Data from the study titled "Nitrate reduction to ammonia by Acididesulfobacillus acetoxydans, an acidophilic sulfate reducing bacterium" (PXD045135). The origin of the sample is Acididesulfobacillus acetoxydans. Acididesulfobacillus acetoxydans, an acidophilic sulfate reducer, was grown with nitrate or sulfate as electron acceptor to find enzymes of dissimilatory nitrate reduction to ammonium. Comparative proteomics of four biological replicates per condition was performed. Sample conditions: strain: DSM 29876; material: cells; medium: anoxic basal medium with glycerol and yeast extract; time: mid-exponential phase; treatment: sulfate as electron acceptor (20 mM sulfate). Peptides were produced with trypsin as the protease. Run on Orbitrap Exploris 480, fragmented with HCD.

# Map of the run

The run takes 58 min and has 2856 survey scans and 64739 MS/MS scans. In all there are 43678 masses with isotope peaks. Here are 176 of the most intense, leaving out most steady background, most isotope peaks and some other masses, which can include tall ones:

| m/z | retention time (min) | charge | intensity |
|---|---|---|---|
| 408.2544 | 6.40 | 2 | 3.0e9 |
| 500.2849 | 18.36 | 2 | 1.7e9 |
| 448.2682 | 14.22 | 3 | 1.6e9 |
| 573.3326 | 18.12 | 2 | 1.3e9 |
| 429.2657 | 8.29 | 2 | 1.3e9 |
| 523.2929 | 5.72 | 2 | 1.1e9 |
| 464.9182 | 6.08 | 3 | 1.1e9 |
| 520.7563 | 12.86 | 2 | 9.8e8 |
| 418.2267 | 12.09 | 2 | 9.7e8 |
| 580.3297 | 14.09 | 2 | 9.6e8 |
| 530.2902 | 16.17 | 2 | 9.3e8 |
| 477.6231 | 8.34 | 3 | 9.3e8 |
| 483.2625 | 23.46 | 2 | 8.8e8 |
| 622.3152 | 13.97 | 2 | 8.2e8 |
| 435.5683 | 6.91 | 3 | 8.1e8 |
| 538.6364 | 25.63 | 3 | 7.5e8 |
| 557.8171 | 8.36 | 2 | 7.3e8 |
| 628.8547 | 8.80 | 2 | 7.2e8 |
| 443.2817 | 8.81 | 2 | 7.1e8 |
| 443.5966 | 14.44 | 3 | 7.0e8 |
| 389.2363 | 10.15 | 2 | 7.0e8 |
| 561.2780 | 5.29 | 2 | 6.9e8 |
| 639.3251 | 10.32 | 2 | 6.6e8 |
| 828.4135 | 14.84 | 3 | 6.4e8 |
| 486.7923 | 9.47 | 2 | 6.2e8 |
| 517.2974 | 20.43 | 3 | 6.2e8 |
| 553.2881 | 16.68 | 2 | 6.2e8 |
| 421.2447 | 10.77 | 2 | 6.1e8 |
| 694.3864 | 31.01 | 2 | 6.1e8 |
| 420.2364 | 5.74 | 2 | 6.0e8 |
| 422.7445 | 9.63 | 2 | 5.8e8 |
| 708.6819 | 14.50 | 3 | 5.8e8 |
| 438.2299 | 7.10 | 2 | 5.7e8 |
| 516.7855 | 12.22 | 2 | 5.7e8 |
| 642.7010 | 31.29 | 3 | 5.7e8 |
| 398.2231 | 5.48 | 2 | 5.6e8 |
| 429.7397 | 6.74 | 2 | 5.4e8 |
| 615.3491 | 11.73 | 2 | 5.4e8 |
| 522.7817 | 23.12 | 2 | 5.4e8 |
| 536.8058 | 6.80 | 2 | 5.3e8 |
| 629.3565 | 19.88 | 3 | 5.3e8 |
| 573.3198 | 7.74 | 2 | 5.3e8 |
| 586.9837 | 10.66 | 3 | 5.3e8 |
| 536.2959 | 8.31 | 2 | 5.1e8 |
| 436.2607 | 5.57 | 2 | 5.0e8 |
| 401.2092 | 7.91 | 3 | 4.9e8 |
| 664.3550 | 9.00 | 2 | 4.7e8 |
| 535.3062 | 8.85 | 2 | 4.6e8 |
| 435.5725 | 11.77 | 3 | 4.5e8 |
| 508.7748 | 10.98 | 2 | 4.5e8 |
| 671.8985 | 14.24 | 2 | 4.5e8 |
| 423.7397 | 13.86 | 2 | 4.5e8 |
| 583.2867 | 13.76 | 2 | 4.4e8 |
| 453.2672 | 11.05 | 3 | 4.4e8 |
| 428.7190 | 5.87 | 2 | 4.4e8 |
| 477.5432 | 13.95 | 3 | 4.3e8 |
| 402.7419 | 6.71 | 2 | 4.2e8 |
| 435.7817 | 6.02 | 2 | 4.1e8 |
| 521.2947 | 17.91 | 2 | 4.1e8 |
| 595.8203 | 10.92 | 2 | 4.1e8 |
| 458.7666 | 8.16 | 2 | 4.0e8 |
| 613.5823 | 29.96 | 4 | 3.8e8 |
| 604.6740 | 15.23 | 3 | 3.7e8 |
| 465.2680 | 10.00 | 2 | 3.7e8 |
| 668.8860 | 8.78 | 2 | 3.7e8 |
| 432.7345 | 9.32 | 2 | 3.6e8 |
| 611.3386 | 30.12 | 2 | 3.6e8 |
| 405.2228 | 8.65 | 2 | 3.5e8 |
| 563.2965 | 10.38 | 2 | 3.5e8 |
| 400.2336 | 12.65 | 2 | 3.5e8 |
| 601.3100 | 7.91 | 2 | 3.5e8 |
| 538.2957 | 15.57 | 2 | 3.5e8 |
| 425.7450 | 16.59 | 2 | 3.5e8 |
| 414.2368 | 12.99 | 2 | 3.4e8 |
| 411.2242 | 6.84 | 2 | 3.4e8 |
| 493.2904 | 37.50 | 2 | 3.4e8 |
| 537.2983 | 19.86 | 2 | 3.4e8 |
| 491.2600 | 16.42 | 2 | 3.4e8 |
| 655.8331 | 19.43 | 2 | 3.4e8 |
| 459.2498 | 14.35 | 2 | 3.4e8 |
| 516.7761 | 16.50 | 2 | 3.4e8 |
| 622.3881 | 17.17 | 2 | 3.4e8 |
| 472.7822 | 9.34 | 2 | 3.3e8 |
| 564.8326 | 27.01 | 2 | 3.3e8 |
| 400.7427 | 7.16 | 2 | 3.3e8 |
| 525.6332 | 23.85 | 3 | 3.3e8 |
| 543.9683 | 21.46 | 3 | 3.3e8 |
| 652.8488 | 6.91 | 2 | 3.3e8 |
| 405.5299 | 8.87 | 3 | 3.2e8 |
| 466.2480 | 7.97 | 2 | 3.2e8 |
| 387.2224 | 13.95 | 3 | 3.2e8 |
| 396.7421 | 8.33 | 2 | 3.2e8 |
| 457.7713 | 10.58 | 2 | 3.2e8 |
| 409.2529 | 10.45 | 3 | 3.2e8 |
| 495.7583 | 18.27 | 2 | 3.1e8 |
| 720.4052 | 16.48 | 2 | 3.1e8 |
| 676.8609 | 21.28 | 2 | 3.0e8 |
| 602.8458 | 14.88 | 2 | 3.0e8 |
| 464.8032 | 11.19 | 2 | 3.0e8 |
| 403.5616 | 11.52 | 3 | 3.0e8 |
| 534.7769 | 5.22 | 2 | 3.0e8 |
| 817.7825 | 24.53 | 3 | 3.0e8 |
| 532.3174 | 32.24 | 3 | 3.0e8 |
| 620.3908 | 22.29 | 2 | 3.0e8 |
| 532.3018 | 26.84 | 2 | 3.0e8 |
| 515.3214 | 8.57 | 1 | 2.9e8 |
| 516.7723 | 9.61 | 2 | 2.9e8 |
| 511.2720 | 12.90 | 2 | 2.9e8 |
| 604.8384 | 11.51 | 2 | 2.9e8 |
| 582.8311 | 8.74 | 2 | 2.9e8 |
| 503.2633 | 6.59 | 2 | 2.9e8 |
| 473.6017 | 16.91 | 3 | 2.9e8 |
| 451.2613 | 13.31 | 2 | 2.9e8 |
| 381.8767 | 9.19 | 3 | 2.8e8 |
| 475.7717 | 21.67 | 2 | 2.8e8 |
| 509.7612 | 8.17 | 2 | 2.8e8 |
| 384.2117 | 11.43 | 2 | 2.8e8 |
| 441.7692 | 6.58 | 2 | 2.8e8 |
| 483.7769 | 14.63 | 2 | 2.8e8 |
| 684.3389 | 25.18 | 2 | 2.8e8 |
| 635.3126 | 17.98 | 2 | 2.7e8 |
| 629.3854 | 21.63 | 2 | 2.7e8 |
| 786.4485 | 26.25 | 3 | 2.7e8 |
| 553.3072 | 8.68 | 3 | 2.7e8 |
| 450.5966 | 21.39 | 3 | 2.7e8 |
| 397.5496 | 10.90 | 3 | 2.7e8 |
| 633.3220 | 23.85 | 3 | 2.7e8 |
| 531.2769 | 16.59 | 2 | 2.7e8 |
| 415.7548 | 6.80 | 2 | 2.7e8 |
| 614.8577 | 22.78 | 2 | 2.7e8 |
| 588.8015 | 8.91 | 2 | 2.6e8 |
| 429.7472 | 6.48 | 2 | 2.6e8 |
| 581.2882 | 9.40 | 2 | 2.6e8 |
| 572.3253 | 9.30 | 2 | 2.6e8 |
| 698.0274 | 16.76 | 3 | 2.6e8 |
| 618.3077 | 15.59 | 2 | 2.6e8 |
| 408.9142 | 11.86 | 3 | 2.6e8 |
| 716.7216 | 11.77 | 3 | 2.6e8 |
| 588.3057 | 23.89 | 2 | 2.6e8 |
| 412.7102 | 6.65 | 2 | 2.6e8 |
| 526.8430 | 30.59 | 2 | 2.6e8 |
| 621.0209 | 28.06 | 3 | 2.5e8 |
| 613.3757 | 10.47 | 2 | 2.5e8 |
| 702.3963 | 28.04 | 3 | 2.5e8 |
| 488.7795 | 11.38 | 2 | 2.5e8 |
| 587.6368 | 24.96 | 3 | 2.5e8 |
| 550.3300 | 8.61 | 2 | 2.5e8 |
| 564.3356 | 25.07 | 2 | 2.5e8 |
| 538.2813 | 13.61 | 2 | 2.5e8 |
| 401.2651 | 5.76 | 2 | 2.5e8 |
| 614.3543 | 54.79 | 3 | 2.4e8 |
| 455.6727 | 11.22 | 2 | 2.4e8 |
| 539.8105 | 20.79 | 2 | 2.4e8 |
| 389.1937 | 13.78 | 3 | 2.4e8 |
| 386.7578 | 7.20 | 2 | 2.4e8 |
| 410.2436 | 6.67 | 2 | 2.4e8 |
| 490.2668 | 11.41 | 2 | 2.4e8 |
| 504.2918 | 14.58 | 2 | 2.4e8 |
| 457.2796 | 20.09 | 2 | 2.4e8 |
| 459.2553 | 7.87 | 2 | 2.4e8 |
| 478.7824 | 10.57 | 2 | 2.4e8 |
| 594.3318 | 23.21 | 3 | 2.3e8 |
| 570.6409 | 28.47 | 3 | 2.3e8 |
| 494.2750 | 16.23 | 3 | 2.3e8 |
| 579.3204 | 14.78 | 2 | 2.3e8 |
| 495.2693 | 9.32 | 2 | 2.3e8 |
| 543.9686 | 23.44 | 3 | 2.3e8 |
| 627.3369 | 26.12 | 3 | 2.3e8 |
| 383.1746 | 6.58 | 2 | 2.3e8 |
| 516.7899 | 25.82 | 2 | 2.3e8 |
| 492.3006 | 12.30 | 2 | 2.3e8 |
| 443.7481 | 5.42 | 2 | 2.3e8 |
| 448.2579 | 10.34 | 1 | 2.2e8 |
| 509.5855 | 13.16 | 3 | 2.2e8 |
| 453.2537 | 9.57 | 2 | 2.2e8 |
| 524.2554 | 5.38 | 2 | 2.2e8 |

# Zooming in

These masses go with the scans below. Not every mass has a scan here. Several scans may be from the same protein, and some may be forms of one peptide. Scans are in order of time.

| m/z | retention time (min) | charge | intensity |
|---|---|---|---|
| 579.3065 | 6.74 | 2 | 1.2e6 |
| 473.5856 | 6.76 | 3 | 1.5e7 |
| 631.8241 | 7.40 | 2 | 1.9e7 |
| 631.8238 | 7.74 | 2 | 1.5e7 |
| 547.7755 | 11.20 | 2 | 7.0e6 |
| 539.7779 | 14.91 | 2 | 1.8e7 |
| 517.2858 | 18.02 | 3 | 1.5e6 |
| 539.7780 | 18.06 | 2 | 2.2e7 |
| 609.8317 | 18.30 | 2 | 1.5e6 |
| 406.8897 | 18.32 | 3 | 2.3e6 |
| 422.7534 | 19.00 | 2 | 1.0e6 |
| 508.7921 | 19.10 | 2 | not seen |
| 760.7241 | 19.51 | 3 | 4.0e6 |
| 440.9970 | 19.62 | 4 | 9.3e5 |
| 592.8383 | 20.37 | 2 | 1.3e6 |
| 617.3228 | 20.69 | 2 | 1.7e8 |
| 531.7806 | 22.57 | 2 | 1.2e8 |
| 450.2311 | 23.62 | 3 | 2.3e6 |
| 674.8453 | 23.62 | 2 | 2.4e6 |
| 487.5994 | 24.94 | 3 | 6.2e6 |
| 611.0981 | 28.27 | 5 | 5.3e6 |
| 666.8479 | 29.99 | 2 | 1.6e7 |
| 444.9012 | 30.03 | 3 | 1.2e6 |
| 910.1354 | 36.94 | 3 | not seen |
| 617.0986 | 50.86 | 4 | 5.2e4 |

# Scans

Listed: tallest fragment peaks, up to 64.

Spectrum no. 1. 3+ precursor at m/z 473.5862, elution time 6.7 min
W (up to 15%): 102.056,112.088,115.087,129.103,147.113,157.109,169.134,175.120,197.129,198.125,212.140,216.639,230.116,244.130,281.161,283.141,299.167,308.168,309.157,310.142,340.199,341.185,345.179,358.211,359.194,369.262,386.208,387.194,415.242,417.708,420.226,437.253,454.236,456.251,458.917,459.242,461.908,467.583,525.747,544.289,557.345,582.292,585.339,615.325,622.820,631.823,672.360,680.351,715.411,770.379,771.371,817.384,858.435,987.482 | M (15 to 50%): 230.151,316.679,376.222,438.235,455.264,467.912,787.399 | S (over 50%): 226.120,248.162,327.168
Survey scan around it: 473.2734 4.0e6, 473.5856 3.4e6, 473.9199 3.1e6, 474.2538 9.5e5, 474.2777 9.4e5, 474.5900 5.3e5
Interpretation: RVLSESDAETRR, very high
Ions assigned: 102.056 is E immonium; 112.088 is R-NH3 immonium; 157.109 is y1-H2O+; 175.120 is y1+; 216.639 is y3++; 281.161 is y4++; 308.168 is y5-NH3++; 316.679 is y5++; 369.262 is b3+; 415.242 is y3-NH3+; 417.708 is y7++; 467.583 is parent-H2O+++; 467.912 is parent-NH3+++; 525.747 is y9++; 544.289 is y4-NH3+; 557.345 is a5+; 582.292 is y10++; 585.339 is b5+; 615.325 is y5-NH3+; 622.820 is b11++; 631.823 is y11++; 770.379 is b7-NH3+; 787.399 is b7+; 817.384 is y7-NH3+; 858.435 is b8+; 987.482 is b9+

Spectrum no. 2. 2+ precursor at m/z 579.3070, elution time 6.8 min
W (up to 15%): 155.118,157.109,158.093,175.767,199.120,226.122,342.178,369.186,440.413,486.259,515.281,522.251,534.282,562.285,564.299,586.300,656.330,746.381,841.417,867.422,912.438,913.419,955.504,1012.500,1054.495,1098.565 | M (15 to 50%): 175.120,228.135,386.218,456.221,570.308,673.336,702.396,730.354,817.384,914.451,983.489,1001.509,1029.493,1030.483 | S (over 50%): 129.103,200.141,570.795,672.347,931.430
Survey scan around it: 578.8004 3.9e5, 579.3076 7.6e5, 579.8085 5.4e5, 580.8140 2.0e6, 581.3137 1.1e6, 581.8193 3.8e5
Interpretation: RSPDSIGQAAR, very high
Ions assigned: 157.109 is y1-H2O+; 158.093 is y1-NH3+; 175.120 is y1+; 456.221 is b4+; 570.308 is parent-H2O++; 570.795 is parent-NH3++; 656.330 is b6+; 702.396 is y7+; 841.417 is b8+; 912.438 is b9+; 914.451 is y9+; 983.489 is b10+; 1001.509 is y10+

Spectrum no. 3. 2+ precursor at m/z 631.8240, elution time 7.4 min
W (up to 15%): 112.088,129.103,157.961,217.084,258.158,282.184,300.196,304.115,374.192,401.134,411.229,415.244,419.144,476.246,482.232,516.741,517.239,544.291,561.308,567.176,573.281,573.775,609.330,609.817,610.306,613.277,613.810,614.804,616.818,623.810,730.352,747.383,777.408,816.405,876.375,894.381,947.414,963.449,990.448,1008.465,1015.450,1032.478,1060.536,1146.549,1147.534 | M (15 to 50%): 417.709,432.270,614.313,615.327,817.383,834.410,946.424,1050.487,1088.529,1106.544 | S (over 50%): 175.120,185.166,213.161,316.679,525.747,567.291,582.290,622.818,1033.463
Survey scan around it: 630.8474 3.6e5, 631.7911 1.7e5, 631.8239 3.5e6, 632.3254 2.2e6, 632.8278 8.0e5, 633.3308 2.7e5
Relative to scan 1, the neutral mass is about 156.10 Da lighter. The peaks in common include scan 1's y1+, y5++, y7++, y9++ and y10++. Moved by the same mass: that scan's b3+ to 213.161 (b2+ here).
Interpretation: VLSESDAETRR, very high
Ions assigned: 112.088 is R-NH3 immonium; 175.120 is y1+; 185.166 is a2+; 213.161 is b2+; 217.084 is internal SE; 258.158 is internal TR; 282.184 is b3-H2O+; 300.196 is b3+; 304.115 is internal SES; 316.679 is y5++; 374.192 is y6++; 411.229 is b4-H2O+; 415.244 is y3-NH3+; 417.709 is y7++; 419.144 is internal SESD; 432.270 is y3+; 482.232 is y8++; 516.741 is y9-H2O++; 517.239 is y9-NH3++; 525.747 is y9++; 544.291 is y4-NH3+; 561.308 is y4+; 573.281 is y10-H2O++; 573.775 is y10-NH3++; 582.290 is y10++; 615.327 is y5-NH3+; 622.818 is parent-H2O++; 730.352 is y6-NH3+; 747.383 is y6+; 816.405 is y7-H2O+; 817.383 is y7-NH3+; 834.410 is y7+; 946.424 is y8-NH3+; 963.449 is y8+; 1032.478 is y9-H2O+; 1033.463 is y9-NH3+; 1050.487 is y9+; 1060.536 is a10+; 1088.529 is b10+; 1146.549 is y10-NH3+

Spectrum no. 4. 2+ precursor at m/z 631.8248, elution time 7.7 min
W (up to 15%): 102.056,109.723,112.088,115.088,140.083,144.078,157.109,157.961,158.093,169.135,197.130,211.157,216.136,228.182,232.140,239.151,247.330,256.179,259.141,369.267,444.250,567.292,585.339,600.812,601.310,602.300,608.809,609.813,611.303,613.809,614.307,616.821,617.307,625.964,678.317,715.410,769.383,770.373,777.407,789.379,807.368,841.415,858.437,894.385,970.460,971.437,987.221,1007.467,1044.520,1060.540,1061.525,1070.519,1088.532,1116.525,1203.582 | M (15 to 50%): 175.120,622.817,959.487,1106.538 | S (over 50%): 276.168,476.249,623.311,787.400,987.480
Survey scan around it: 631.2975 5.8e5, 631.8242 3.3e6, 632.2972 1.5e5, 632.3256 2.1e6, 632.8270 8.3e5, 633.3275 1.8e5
Against scan 1, the neutral mass is about 156.10 Da lighter. The peaks in common include that scan's b3+, b5+, b7+, b8+, b9+ and y1+.
Interpretation: RVLSESDAETR, very high
Ions assigned: 102.056 is E immonium; 112.088 is R-NH3 immonium; 157.109 is y1-H2O+; 158.093 is y1-NH3+; 175.120 is y1+; 228.182 is a2+; 239.151 is b2-NH3+; 256.179 is b2+; 259.141 is y2-NH3+; 276.168 is y2+; 369.267 is b3+; 476.249 is y4+; 585.339 is b5+; 622.817 is parent-H2O++; 623.311 is parent-NH3++; 769.383 is b7-H2O+; 770.373 is b7-NH3+; 787.400 is b7+; 841.415 is b8-NH3+; 858.437 is b8+; 894.385 is y8+; 959.487 is a9+; 970.460 is b9-NH3+; 987.480 is b9+; 1007.467 is y9+; 1060.540 is a10+; 1070.519 is b10-H2O+; 1088.532 is b10+; 1106.538 is y10+

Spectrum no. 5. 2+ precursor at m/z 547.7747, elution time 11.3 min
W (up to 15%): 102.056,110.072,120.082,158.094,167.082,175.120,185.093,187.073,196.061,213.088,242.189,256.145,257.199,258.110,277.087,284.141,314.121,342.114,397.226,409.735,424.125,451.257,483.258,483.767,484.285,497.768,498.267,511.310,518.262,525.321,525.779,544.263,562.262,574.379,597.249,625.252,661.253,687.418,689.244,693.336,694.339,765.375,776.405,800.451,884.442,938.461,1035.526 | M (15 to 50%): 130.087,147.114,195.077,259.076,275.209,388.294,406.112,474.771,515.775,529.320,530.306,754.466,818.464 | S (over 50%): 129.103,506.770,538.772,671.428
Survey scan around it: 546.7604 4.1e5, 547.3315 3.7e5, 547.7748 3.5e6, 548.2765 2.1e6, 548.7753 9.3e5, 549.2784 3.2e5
Interpretation: EM(ox)M(ox)PWLKK, very high
Ions assigned: 102.056 is a1+; 129.103 is y1-H2O+; 130.087 is y1-NH3+; 147.114 is y1+; 213.088 is b2-CH4SO+; 257.199 is y2-H2O+; 259.076 is b2-H2O+; 275.209 is y2+; 277.087 is b2+; 388.294 is y3+; 397.226 is internal PWL; 406.112 is b3-H2O+; 409.735 is y6++; 424.125 is b3+; 451.257 is y7-CH4SO++; 483.258 is y7++; 515.775 is parent-CH4SO++; 525.321 is internal PWLK; 538.772 is parent-H2O++; 544.263 is internal M(ox)PWL; 574.379 is y4+; 671.428 is y5+; 689.244 is b5-H2O+; 754.466 is y6-CH4SO+; 818.464 is y6+; 884.442 is b7-CH4SO+

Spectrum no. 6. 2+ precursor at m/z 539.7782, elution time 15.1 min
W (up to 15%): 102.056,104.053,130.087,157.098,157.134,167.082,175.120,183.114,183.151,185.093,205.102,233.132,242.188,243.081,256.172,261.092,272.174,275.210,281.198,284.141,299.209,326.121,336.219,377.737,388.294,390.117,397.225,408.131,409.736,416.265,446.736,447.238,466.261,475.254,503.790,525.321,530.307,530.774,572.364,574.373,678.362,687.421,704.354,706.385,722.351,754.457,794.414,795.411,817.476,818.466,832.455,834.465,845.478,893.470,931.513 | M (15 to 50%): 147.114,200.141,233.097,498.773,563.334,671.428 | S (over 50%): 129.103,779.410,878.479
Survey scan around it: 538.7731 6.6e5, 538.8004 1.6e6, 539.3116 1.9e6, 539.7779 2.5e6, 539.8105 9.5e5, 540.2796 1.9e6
Compared with scan 5, the neutral mass is about 15.99 Da lighter. The peaks in common include scan 5's y1+, y2+, y3+, y4+, y5+, y6+ and y6++. Shifted by that mass, divided by the ion's charge: that scan's b2+ to 261.092, b3+ to 408.131, y7++ to 475.254.
Interpretation: EMM(ox)PWLKK, very high
Ions assigned: 102.056 is a1+; 104.053 is M immonium; 129.103 is y1-H2O+; 130.087 is y1-NH3+; 147.114 is y1+; 233.097 is a2+; 243.081 is b2-H2O+; 261.092 is b2+; 275.210 is y2+; 336.219 is y5++; 377.737 is y6-CH4SO++; 388.294 is y3+; 390.117 is b3-H2O+; 397.225 is internal PWL; 408.131 is b3+; 409.736 is y6++; 475.254 is y7++; 525.321 is internal PWLK; 530.774 is parent-H2O++; 574.373 is y4+; 671.428 is y5+; 818.466 is y6+

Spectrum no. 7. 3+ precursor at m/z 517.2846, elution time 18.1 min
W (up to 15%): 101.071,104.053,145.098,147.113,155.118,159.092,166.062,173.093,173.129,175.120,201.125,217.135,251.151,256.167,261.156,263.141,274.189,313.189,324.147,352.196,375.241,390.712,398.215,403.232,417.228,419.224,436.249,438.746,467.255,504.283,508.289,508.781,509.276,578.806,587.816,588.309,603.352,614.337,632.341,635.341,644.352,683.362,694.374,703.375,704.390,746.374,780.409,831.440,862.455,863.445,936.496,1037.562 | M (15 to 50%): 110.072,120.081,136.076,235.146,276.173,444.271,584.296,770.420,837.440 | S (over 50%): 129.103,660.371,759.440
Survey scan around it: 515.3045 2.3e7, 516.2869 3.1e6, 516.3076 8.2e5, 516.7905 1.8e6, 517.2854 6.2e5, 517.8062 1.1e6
Interpretation: YVIHTVGPVWHGGK, very high
Ions assigned: 110.072 is H immonium; 129.103 is y1-H2O+; 136.076 is Y immonium; 147.113 is y1+; 159.092 is W immonium; 235.146 is a2+; 261.156 is y3+; 263.141 is b2+; 352.196 is internal IHT; 390.712 is y7++; 398.215 is y4+; 419.224 is y8++; 578.806 is y11-H2O++; 584.296 is y5+; 587.816 is y11++; 614.337 is b5+; 635.341 is y12-H2O++; 644.352 is y12++; 683.362 is y6+; 770.420 is b7+; 780.409 is y7+; 837.440 is y8+; 936.496 is y9+; 1037.562 is y10+

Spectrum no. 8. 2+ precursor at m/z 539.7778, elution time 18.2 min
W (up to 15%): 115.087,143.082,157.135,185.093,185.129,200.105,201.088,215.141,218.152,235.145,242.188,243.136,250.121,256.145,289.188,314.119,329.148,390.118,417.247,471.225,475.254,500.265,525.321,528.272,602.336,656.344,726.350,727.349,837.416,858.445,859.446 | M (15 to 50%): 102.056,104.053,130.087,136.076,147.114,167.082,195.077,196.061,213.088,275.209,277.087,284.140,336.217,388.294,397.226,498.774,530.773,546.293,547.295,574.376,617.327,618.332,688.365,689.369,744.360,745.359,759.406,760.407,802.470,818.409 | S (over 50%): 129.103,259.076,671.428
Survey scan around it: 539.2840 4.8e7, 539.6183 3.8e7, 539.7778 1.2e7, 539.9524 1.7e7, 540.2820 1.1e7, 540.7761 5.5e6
Same precursor as scan 6, but 3 min later. A modification may sit on another residue here, which would move the fragments between the two sites. Recurring here: that scan's y1+, y2+, y3+, y4+, y5+, y5++ and y7++.
Interpretation: EM(ox)MPWLKK, very high
Ions assigned: 102.056 is a1+; 104.053 is M immonium; 129.103 is y1-H2O+; 130.087 is y1-NH3+; 147.114 is y1+; 213.088 is b2-CH4SO+; 259.076 is b2-H2O+; 275.209 is y2+; 277.087 is b2+; 336.217 is y5++; 388.294 is y3+; 390.118 is b3-H2O+; 397.226 is internal PWL; 475.254 is y7++; 525.321 is internal PWLK; 530.773 is parent-H2O++; 574.376 is y4+; 671.428 is y5+; 802.470 is y6+
Probable second peptide in the scan: EKAQESALAAAEQAAK, charge 3, m/z 539.28; its peaks: 218.152 is y2+; 289.188 is y3+; 417.247 is y4+; 546.293 is y5+; 617.327 is y6+; 688.365 is y7+; 744.360 is b7+; 759.406 is y8+

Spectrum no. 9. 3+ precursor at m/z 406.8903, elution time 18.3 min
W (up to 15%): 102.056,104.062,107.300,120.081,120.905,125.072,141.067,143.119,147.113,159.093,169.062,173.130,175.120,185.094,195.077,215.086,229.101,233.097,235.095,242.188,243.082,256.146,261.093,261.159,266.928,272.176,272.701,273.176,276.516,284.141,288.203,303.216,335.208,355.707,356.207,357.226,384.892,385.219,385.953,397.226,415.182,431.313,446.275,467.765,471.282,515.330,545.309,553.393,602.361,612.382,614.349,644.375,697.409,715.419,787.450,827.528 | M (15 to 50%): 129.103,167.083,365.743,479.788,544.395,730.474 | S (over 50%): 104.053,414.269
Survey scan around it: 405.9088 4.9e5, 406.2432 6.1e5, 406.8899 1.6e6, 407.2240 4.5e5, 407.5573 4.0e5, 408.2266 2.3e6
Against scan 6, this peptide measures about 140.11 Da heavier. The peaks in common include that scan's b2+. Shifted by that mass, divided by the ion's charge: scan 6's y6++ to 479.788 (y7++ here), y7++ to 545.309 (y8++ here).
Interpretation: EMMPWLKKR, very high
Ions assigned: 102.056 is a1+; 104.053 is M immonium; 159.093 is W immonium; 175.120 is y1+; 229.101 is internal MP; 233.097 is a2+; 242.188 is internal LK; 243.082 is b2-H2O+; 256.146 is internal PW-CO; 261.093 is b2+; 272.701 is y4++; 276.516 is y6+++; 284.141 is internal PW; 303.216 is y2+; 357.226 is y5-NH3++; 365.743 is y5++; 397.226 is internal PWL; 414.269 is y6++; 415.182 is internal MPW; 431.313 is y3+; 471.282 is y7-NH3++; 479.788 is y7++; 544.395 is y4+; 545.309 is y8++; 730.474 is y5+; 827.528 is y6+

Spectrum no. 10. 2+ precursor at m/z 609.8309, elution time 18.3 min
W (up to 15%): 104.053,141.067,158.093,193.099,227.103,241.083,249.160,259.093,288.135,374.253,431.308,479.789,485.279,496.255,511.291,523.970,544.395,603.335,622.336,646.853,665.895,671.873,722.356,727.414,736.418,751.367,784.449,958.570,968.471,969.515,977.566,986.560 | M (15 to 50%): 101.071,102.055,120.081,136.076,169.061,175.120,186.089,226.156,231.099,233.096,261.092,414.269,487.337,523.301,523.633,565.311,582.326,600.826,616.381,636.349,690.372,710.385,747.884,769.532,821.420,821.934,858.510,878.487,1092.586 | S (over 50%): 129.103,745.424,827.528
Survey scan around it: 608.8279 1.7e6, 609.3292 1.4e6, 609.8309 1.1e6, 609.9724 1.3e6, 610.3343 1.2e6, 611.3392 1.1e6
Same neutral mass as scan 9, at another charge and at about the same time. The peaks in common include that scan's b2+, y1+, y3+, y4+, y6+, y6++ and y7++.
Interpretation: EMMPWLKKR, very high
Ions assigned: 102.055 is a1+; 104.053 is M immonium; 158.093 is y1-NH3+; 175.120 is y1+; 233.096 is a2+; 261.092 is b2+; 414.269 is y6++; 431.308 is y3+; 479.789 is y7++; 544.395 is y4+; 600.826 is parent-H2O++; 827.528 is y6+; 958.570 is y7+

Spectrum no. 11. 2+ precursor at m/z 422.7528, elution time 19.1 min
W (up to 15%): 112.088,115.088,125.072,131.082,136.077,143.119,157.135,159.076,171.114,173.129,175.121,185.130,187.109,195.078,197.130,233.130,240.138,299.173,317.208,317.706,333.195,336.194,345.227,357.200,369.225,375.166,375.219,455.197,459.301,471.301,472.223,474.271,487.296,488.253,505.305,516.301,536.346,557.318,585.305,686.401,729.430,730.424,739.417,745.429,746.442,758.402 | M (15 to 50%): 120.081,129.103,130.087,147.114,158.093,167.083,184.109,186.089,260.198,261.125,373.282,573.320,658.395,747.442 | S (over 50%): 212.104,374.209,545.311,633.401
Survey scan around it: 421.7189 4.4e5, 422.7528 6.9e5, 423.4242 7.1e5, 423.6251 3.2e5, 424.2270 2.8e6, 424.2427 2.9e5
Interpretation: PNPYLLK, very high
Ions assigned: 129.103 is y1-H2O+; 130.087 is y1-NH3+; 136.077 is Y immonium; 147.114 is y1+; 184.109 is a2+; 195.078 is b2-NH3+; 212.104 is b2+; 260.198 is y2+; 317.208 is y5++; 373.282 is y3+; 374.209 is internal PYL; 375.166 is internal NPY; 455.197 is b4-NH3+; 472.223 is b4+; 487.296 is internal PYLL; 488.253 is internal NPYL; 536.346 is y4+; 585.305 is b5+; 633.401 is y5+; 730.424 is y6-NH3+; 747.442 is y6+

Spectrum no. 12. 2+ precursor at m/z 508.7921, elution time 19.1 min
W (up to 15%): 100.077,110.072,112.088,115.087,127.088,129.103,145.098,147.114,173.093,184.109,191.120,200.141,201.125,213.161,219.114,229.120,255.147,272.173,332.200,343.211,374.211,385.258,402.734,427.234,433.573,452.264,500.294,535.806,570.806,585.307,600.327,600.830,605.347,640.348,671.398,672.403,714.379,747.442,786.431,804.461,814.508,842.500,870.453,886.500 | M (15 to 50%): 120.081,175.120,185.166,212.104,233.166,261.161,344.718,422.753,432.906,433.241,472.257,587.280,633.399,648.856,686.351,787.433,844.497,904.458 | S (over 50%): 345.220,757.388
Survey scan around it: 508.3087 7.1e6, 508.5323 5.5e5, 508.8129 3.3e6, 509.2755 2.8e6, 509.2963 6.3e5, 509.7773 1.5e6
Compared with scan 11, this peptide measures about 172.08 Da heavier. The peaks in common include that scan's y1+, y5+ and y6+. Shifted by that mass: scan 11's b5+ to 757.388 (b7+ here).
Interpretation: ATPNPYLLK, high
Ions assigned: 129.103 is y1-H2O+; 145.098 is a2+; 147.114 is y1+; 173.093 is b2+; 374.211 is internal PYL; 422.753 is y7++; 585.307 is internal PNPYL; 633.399 is y5+; 747.442 is y6+; 757.388 is b7+; 844.497 is y7+
Probable second peptide in the scan: IFAVDEAPR, charge 2, m/z 509.27; its peaks: 175.120 is y1+; 261.161 is b2+; 272.173 is y2+; 332.200 is b3+; 343.211 is y3+; 472.257 is y4+; 587.280 is y5+; 686.351 is y6+; 904.458 is y8+

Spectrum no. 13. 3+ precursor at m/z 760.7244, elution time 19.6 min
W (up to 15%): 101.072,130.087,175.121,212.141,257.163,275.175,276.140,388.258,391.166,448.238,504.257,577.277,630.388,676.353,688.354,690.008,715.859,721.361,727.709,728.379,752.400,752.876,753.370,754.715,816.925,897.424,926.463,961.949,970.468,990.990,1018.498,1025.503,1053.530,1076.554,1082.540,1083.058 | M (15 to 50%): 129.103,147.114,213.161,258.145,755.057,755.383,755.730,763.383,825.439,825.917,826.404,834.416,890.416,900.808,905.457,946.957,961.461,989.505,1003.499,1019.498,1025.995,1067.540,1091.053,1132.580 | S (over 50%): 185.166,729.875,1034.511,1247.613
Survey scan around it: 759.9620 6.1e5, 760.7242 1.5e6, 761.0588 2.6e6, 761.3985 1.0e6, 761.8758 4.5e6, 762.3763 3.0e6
Compared with scan 3, this peptide measures about 1017.52 Da heavier. The peaks in common include scan 3's b2+. Shifted by that mass, divided by the ion's charge: scan 3's y5++ to 825.439 (y13++ here), y7++ to 926.463 (y15++ here), y8++ to 990.990 (y16++ here), y9++ to 1034.511 (y17++ here), y10++ to 1091.053 (y18++ here).
Interpretation: VLSESDAETRRQYDEILQK, very high
Ions assigned: 101.072 is Q immonium; 129.103 is y1-H2O+; 130.087 is y1-NH3+; 147.114 is y1+; 185.166 is a2+; 213.161 is b2+; 257.163 is y2-H2O+; 258.145 is y2-NH3+; 275.175 is y2+; 388.258 is y3+; 630.388 is y5+; 690.008 is y17+++; 728.379 is y6-NH3+; 754.715 is parent-H2O+++; 755.057 is parent-NH3+++; 816.925 is y13-NH3++; 825.439 is y13++; 890.416 is b15++; 926.463 is y15++; 946.957 is b16++; 990.990 is y16++; 1003.499 is b17++; 1019.498 is y8-NH3+; 1025.503 is y17-H2O++; 1025.995 is y17-NH3++; 1034.511 is y17++; 1067.540 is b18++; 1082.540 is y18-NH3++; 1091.053 is y18++

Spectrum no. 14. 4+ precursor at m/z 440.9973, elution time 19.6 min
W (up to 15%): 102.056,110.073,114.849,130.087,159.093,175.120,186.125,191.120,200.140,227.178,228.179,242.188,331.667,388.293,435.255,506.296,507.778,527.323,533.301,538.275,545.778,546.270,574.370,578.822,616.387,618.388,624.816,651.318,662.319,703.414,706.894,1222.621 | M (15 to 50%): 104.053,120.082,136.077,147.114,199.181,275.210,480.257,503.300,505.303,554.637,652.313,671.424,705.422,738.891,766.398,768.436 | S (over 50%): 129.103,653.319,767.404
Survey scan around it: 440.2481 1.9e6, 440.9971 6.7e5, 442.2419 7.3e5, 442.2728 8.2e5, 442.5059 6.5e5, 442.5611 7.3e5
Compared with scan 5, this peptide measures about 666.43 Da heavier. The peaks in common include that scan's y1+, y2+, y3+, y4+ and y5+.
Interpretation: VGKELREM(ox)MPWLKK, high or VGKELREMM(ox)PWLKK, very low
Positional isomers that this scan does not fully resolve.
Ions assigned (top candidate): 102.056 is E immonium; 104.053 is M immonium; 129.103 is a2+; 130.087 is y1-NH3+; 147.114 is y1+; 159.093 is W immonium; 275.210 is y2+; 388.293 is y3+; 480.257 is b8++; 527.323 is b5+; 545.778 is b9++; 546.270 is internal LREM(ox); 554.637 is y13+++; 574.370 is y4+; 671.424 is y5+; 706.894 is y11-CH4SO++; 738.891 is y11++
Probable second peptide in the scan: KNIFISLTEKK, charge 3, m/z 440.94; its peaks: 503.300 is b4+; 505.303 is y4+; 616.387 is b5+; 618.388 is y5+; 703.414 is b6+; 705.422 is y6+

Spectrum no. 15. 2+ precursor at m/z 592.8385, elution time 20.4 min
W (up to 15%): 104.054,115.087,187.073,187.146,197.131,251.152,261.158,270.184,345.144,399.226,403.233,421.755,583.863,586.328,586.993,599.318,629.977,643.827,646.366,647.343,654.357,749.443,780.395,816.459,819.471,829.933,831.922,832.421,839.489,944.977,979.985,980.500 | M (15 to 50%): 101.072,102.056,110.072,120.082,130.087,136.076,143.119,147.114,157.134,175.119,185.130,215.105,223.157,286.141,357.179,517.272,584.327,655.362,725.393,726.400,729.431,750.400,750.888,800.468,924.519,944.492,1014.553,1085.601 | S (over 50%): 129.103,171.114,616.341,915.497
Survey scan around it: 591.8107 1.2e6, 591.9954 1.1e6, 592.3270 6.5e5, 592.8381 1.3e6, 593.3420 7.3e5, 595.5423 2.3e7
Interpretation: VAVDAIVNAANK, very high
Ions assigned: 129.103 is y1-H2O+; 130.087 is y1-NH3+; 143.119 is a2+; 147.114 is y1+; 171.114 is b2+; 261.158 is y2+; 270.184 is b3+; 286.141 is internal AVD; 357.179 is internal AVDA; 399.226 is internal VDAI; 403.233 is y4+; 517.272 is y5+; 584.327 is parent-NH3++; 599.318 is y6-NH3+; 616.341 is y6+; 729.431 is y7+; 800.468 is y8+; 915.497 is y9+; 924.519 is b10+; 1014.553 is y10+; 1085.601 is y11+

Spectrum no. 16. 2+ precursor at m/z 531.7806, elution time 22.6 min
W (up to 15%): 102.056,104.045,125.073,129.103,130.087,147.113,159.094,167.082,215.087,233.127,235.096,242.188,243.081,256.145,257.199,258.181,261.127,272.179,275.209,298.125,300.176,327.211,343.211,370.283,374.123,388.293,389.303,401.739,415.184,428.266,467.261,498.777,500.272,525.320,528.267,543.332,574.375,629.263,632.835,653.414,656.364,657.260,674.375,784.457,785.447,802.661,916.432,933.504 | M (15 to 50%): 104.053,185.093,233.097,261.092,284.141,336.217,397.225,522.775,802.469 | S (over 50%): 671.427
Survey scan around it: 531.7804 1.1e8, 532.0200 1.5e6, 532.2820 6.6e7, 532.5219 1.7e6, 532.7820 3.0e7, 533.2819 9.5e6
Relative to scan 8, this peptide measures about 15.99 Da lighter. Shared peaks include scan 8's y1+, y2+, y3+, y4+, y5+, y5++ and y6+. Shifted by that mass, divided by the ion's charge: that scan's b2+ to 261.092, y7++ to 467.261.
Interpretation: EMMPWLKK, very high
Ions assigned: 102.056 is a1+; 104.053 is M immonium; 129.103 is y1-H2O+; 130.087 is y1-NH3+; 147.113 is y1+; 159.094 is W immonium; 233.097 is a2+; 242.188 is internal LK; 243.081 is b2-H2O+; 256.145 is internal PW-CO; 257.199 is y2-H2O+; 258.181 is y2-NH3+; 261.092 is b2+; 275.209 is y2+; 284.141 is internal PW; 336.217 is y5++; 370.283 is y3-H2O+; 374.123 is b3-H2O+; 388.293 is y3+; 397.225 is internal PWL; 401.739 is y6++; 415.184 is internal MPW; 428.266 is internal WLK; 467.261 is y7++; 522.775 is parent-H2O++; 525.320 is internal PWLK; 528.267 is internal MPWL; 574.375 is y4+; 657.260 is b5-H2O+; 671.427 is y5+; 785.447 is y6-NH3+; 802.469 is y6+; 933.504 is y7+

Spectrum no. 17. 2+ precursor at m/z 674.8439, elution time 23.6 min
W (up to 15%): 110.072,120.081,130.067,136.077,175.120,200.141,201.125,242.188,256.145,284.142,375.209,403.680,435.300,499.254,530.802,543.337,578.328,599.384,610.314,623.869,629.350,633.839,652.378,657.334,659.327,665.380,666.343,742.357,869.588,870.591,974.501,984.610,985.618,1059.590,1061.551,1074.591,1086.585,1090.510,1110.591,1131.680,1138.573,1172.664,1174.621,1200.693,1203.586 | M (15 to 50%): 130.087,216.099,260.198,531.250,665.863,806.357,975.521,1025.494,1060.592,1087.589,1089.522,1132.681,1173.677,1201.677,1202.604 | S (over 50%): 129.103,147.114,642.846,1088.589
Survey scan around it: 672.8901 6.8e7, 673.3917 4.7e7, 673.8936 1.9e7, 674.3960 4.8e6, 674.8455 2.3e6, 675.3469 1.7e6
Interpretation: ELREMM(ox)PWLK, high or ELREM(ox)MPWLK, very low
Positional isomers that this scan does not fully resolve.
Ions assigned (top candidate): 129.103 is y1-H2O+; 130.087 is y1-NH3+; 147.114 is y1+; 242.188 is y2-H2O+; 260.198 is y2+; 403.680 is b6++; 543.337 is y4+; 578.328 is y9-CH4SO++; 610.314 is y9++; 642.846 is parent-CH4SO++; 659.327 is b5+; 666.343 is parent-NH3++; 742.357 is b6-CH4SO+; 806.357 is b6+; 1025.494 is b8-CH4SO+; 1089.522 is y8-NH3+; 1138.573 is b9-CH4SO+; 1202.604 is y9-NH3+

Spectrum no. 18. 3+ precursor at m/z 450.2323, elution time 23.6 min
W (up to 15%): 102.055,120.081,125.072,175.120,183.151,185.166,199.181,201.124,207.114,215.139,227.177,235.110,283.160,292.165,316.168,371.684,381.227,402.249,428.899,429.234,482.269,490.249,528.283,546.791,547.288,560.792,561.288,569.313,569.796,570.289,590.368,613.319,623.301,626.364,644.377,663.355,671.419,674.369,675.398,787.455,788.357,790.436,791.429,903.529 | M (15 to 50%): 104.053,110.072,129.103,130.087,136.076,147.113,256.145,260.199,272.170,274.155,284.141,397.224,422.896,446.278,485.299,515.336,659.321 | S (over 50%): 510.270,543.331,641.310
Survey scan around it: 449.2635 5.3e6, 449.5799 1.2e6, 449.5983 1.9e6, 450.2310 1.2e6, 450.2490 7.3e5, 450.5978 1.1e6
Same neutral mass as scan 17, in a different charge state and at about the same time. Shared peaks include scan 17's b5+, y1+, y2+ and y4+.
Interpretation: ELREMM(ox)PWLK, very high
Ions assigned: 102.055 is a1+; 104.053 is M immonium; 129.103 is y1-H2O+; 130.087 is y1-NH3+; 147.113 is y1+; 215.139 is a2+; 256.145 is internal PW-CO; 260.199 is y2+; 272.170 is y4++; 284.141 is internal PW; 381.227 is b3-H2O+; 397.224 is internal PWL; 428.899 is parent-CH4SO+++; 429.234 is parent-CH4SO+++ M+1; 446.278 is y3+; 510.270 is b4-H2O+; 528.283 is b4+; 543.331 is y4+; 641.310 is b5-H2O+; 659.321 is b5+

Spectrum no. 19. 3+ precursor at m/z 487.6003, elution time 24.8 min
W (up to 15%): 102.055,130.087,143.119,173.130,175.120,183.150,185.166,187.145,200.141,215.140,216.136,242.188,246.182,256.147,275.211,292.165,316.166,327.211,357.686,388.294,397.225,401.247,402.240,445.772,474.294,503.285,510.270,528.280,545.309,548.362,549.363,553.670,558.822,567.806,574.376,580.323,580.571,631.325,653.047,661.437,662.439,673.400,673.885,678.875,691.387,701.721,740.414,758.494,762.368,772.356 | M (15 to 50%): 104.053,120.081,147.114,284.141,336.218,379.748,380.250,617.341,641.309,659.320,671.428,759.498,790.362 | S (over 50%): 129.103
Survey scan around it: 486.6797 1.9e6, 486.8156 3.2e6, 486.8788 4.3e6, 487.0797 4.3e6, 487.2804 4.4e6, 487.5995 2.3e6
Compared with scan 16, this peptide measures about 398.23 Da heavier. Recurring here: that scan's y1+, y2+, y3+, y4+, y5+ and y5++. Shifted by that mass: that scan's b2+ to 659.320 (b5+ here).
Interpretation: ELREMMPWLKK, very high
Ions assigned: 102.055 is a1+; 104.053 is M immonium; 129.103 is y1-H2O+; 130.087 is y1-NH3+; 147.114 is y1+; 215.140 is a2+; 275.211 is y2+; 336.218 is y5++; 388.294 is y3+; 397.225 is internal PWL; 510.270 is b4-H2O+; 528.280 is b4+; 574.376 is y4+; 631.325 is a5+; 641.309 is b5-H2O+; 659.320 is b5+; 671.428 is y5+; 762.368 is a6+; 772.356 is b6-H2O+; 790.362 is b6+

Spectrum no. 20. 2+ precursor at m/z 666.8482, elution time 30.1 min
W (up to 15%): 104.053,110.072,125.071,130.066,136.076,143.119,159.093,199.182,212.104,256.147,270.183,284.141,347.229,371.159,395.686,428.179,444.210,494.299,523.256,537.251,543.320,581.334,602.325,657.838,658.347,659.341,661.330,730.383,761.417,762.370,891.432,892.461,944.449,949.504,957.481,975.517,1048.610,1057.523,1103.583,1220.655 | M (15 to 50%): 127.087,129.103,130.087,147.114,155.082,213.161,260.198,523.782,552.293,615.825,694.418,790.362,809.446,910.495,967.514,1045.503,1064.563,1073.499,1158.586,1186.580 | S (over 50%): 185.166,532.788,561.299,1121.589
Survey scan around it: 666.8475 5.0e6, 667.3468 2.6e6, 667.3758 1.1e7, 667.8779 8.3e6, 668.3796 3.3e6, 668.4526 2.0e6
Compared with scan 17, this peptide measures about 15.99 Da lighter. Shared peaks include scan 17's y1+ and y2+. Moved by the same mass, divided by the ion's charge: scan 17's b6+ to 790.362, b6++ to 395.686, y9++ to 602.325.
Interpretation: ELREMMPWLK, very high
Ions assigned: 104.053 is M immonium; 129.103 is y1-H2O+; 130.087 is y1-NH3+; 147.114 is y1+; 159.093 is W immonium; 260.198 is y2+; 395.686 is b6++; 444.210 is b7++; 537.251 is b8++; 602.325 is y9++; 657.838 is parent-H2O++; 762.370 is a6+; 790.362 is b6+; 1045.503 is a8+; 1073.499 is b8+; 1158.586 is a9+; 1186.580 is b9+
Probable second peptide in the scan: LVGPGTDLSFSIK, charge 2, m/z 667.38; its peaks: 213.161 is b2+; 270.183 is b3+; 347.229 is y3+; 494.299 is y4+; 581.334 is y5+; 694.418 is y6+; 809.446 is y7+; 910.495 is y8+; 967.514 is y9+; 1064.563 is y10+; 1121.589 is y11+; 1220.655 is y12+

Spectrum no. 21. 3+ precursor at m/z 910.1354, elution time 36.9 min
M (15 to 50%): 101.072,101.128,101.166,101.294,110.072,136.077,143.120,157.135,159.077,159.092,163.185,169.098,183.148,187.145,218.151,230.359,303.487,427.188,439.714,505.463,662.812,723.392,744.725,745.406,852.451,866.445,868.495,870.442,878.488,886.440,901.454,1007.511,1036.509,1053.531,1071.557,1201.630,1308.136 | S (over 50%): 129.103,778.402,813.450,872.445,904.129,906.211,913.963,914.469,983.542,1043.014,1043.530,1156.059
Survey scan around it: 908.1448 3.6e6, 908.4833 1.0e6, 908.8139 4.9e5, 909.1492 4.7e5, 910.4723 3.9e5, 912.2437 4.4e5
Interpretation: no confident match

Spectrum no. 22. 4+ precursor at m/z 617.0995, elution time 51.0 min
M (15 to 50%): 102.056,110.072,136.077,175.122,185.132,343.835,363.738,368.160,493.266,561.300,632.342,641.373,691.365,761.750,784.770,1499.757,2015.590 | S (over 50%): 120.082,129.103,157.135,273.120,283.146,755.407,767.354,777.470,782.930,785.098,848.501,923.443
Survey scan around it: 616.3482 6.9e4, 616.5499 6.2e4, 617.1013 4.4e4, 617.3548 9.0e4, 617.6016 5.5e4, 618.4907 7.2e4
Interpretation: not identified

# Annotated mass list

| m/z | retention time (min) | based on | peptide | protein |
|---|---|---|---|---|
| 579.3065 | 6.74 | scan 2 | RSPDSIGQAAR | PIN domain protein (A0A8S0WWM7) |
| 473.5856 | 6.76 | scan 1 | RVLSESDAETRR | Universal stress protein (A0A8S0W6G9) |
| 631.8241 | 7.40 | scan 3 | VLSESDAETRR | Universal stress protein (A0A8S0W6G9) |
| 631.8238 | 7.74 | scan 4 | RVLSESDAETR | Universal stress protein (A0A8S0W6G9) |
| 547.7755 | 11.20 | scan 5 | EM(ox)M(ox)PWLKK | ilvC |
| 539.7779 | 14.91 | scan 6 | EMM(ox)PWLKK | ilvC |
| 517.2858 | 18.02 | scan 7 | YVIHTVGPVWHGGK | Macro domain protein (A0A8S0Y1V8) |
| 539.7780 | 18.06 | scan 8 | EM(ox)MPWLKK | ilvC |
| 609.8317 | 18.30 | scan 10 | EMMPWLKKR | ilvC |
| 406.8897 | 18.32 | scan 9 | EMMPWLKKR | ilvC |
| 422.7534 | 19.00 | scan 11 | PNPYLLK | lysA |
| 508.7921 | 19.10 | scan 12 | ATPNPYLLK | lysA |
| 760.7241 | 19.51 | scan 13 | VLSESDAETRRQYDEILQK | Universal stress protein (A0A8S0W6G9) |
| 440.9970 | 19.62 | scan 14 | VGKELREM(ox)MPWLKK (site uncertain) | ilvC |
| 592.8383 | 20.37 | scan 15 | VAVDAIVNAANK | Macro domain protein (A0A8S0Y1V8) |
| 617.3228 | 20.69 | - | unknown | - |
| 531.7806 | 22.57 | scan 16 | EMMPWLKK | ilvC |
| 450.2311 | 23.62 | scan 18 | ELREMM(ox)PWLK | ilvC |
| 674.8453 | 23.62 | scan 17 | ELREMM(ox)PWLK (site uncertain) | ilvC |
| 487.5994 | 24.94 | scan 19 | ELREMMPWLKK | ilvC |
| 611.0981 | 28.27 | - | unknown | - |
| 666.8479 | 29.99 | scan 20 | ELREMMPWLK | ilvC |
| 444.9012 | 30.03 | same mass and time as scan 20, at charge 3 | ELREMMPWLK | ilvC |
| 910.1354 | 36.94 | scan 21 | unknown | - |
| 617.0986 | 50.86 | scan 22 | unknown | - |

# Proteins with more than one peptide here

- Scans 1, 3, 4 and 13: 4 peptides of Universal stress protein (DEACI_0468, A0A8S0W6G9). These scans cover residues 93-112 of its 216 residues.
- Scans 5, 6, 8, 9, 10, 14, 16, 17, 18, 19 and 20: 5 peptides of Ketol-acid reductoisomerase (NADP(+)) (ilvC, A0A8S0XBV1). These scans cover residues 317-331 of its 333 residues.
- Scans 7 and 15: 2 peptides of Macro domain protein (DEACI_0411, A0A8S0Y1V8). These scans cover residues 23-34 and 85-98 of its 183 residues.
- Scans 11 and 12: 2 peptides of Diaminopimelate decarboxylase (lysA, A0A8S0XAF5). These scans cover residues 57-65 of its 417 residues.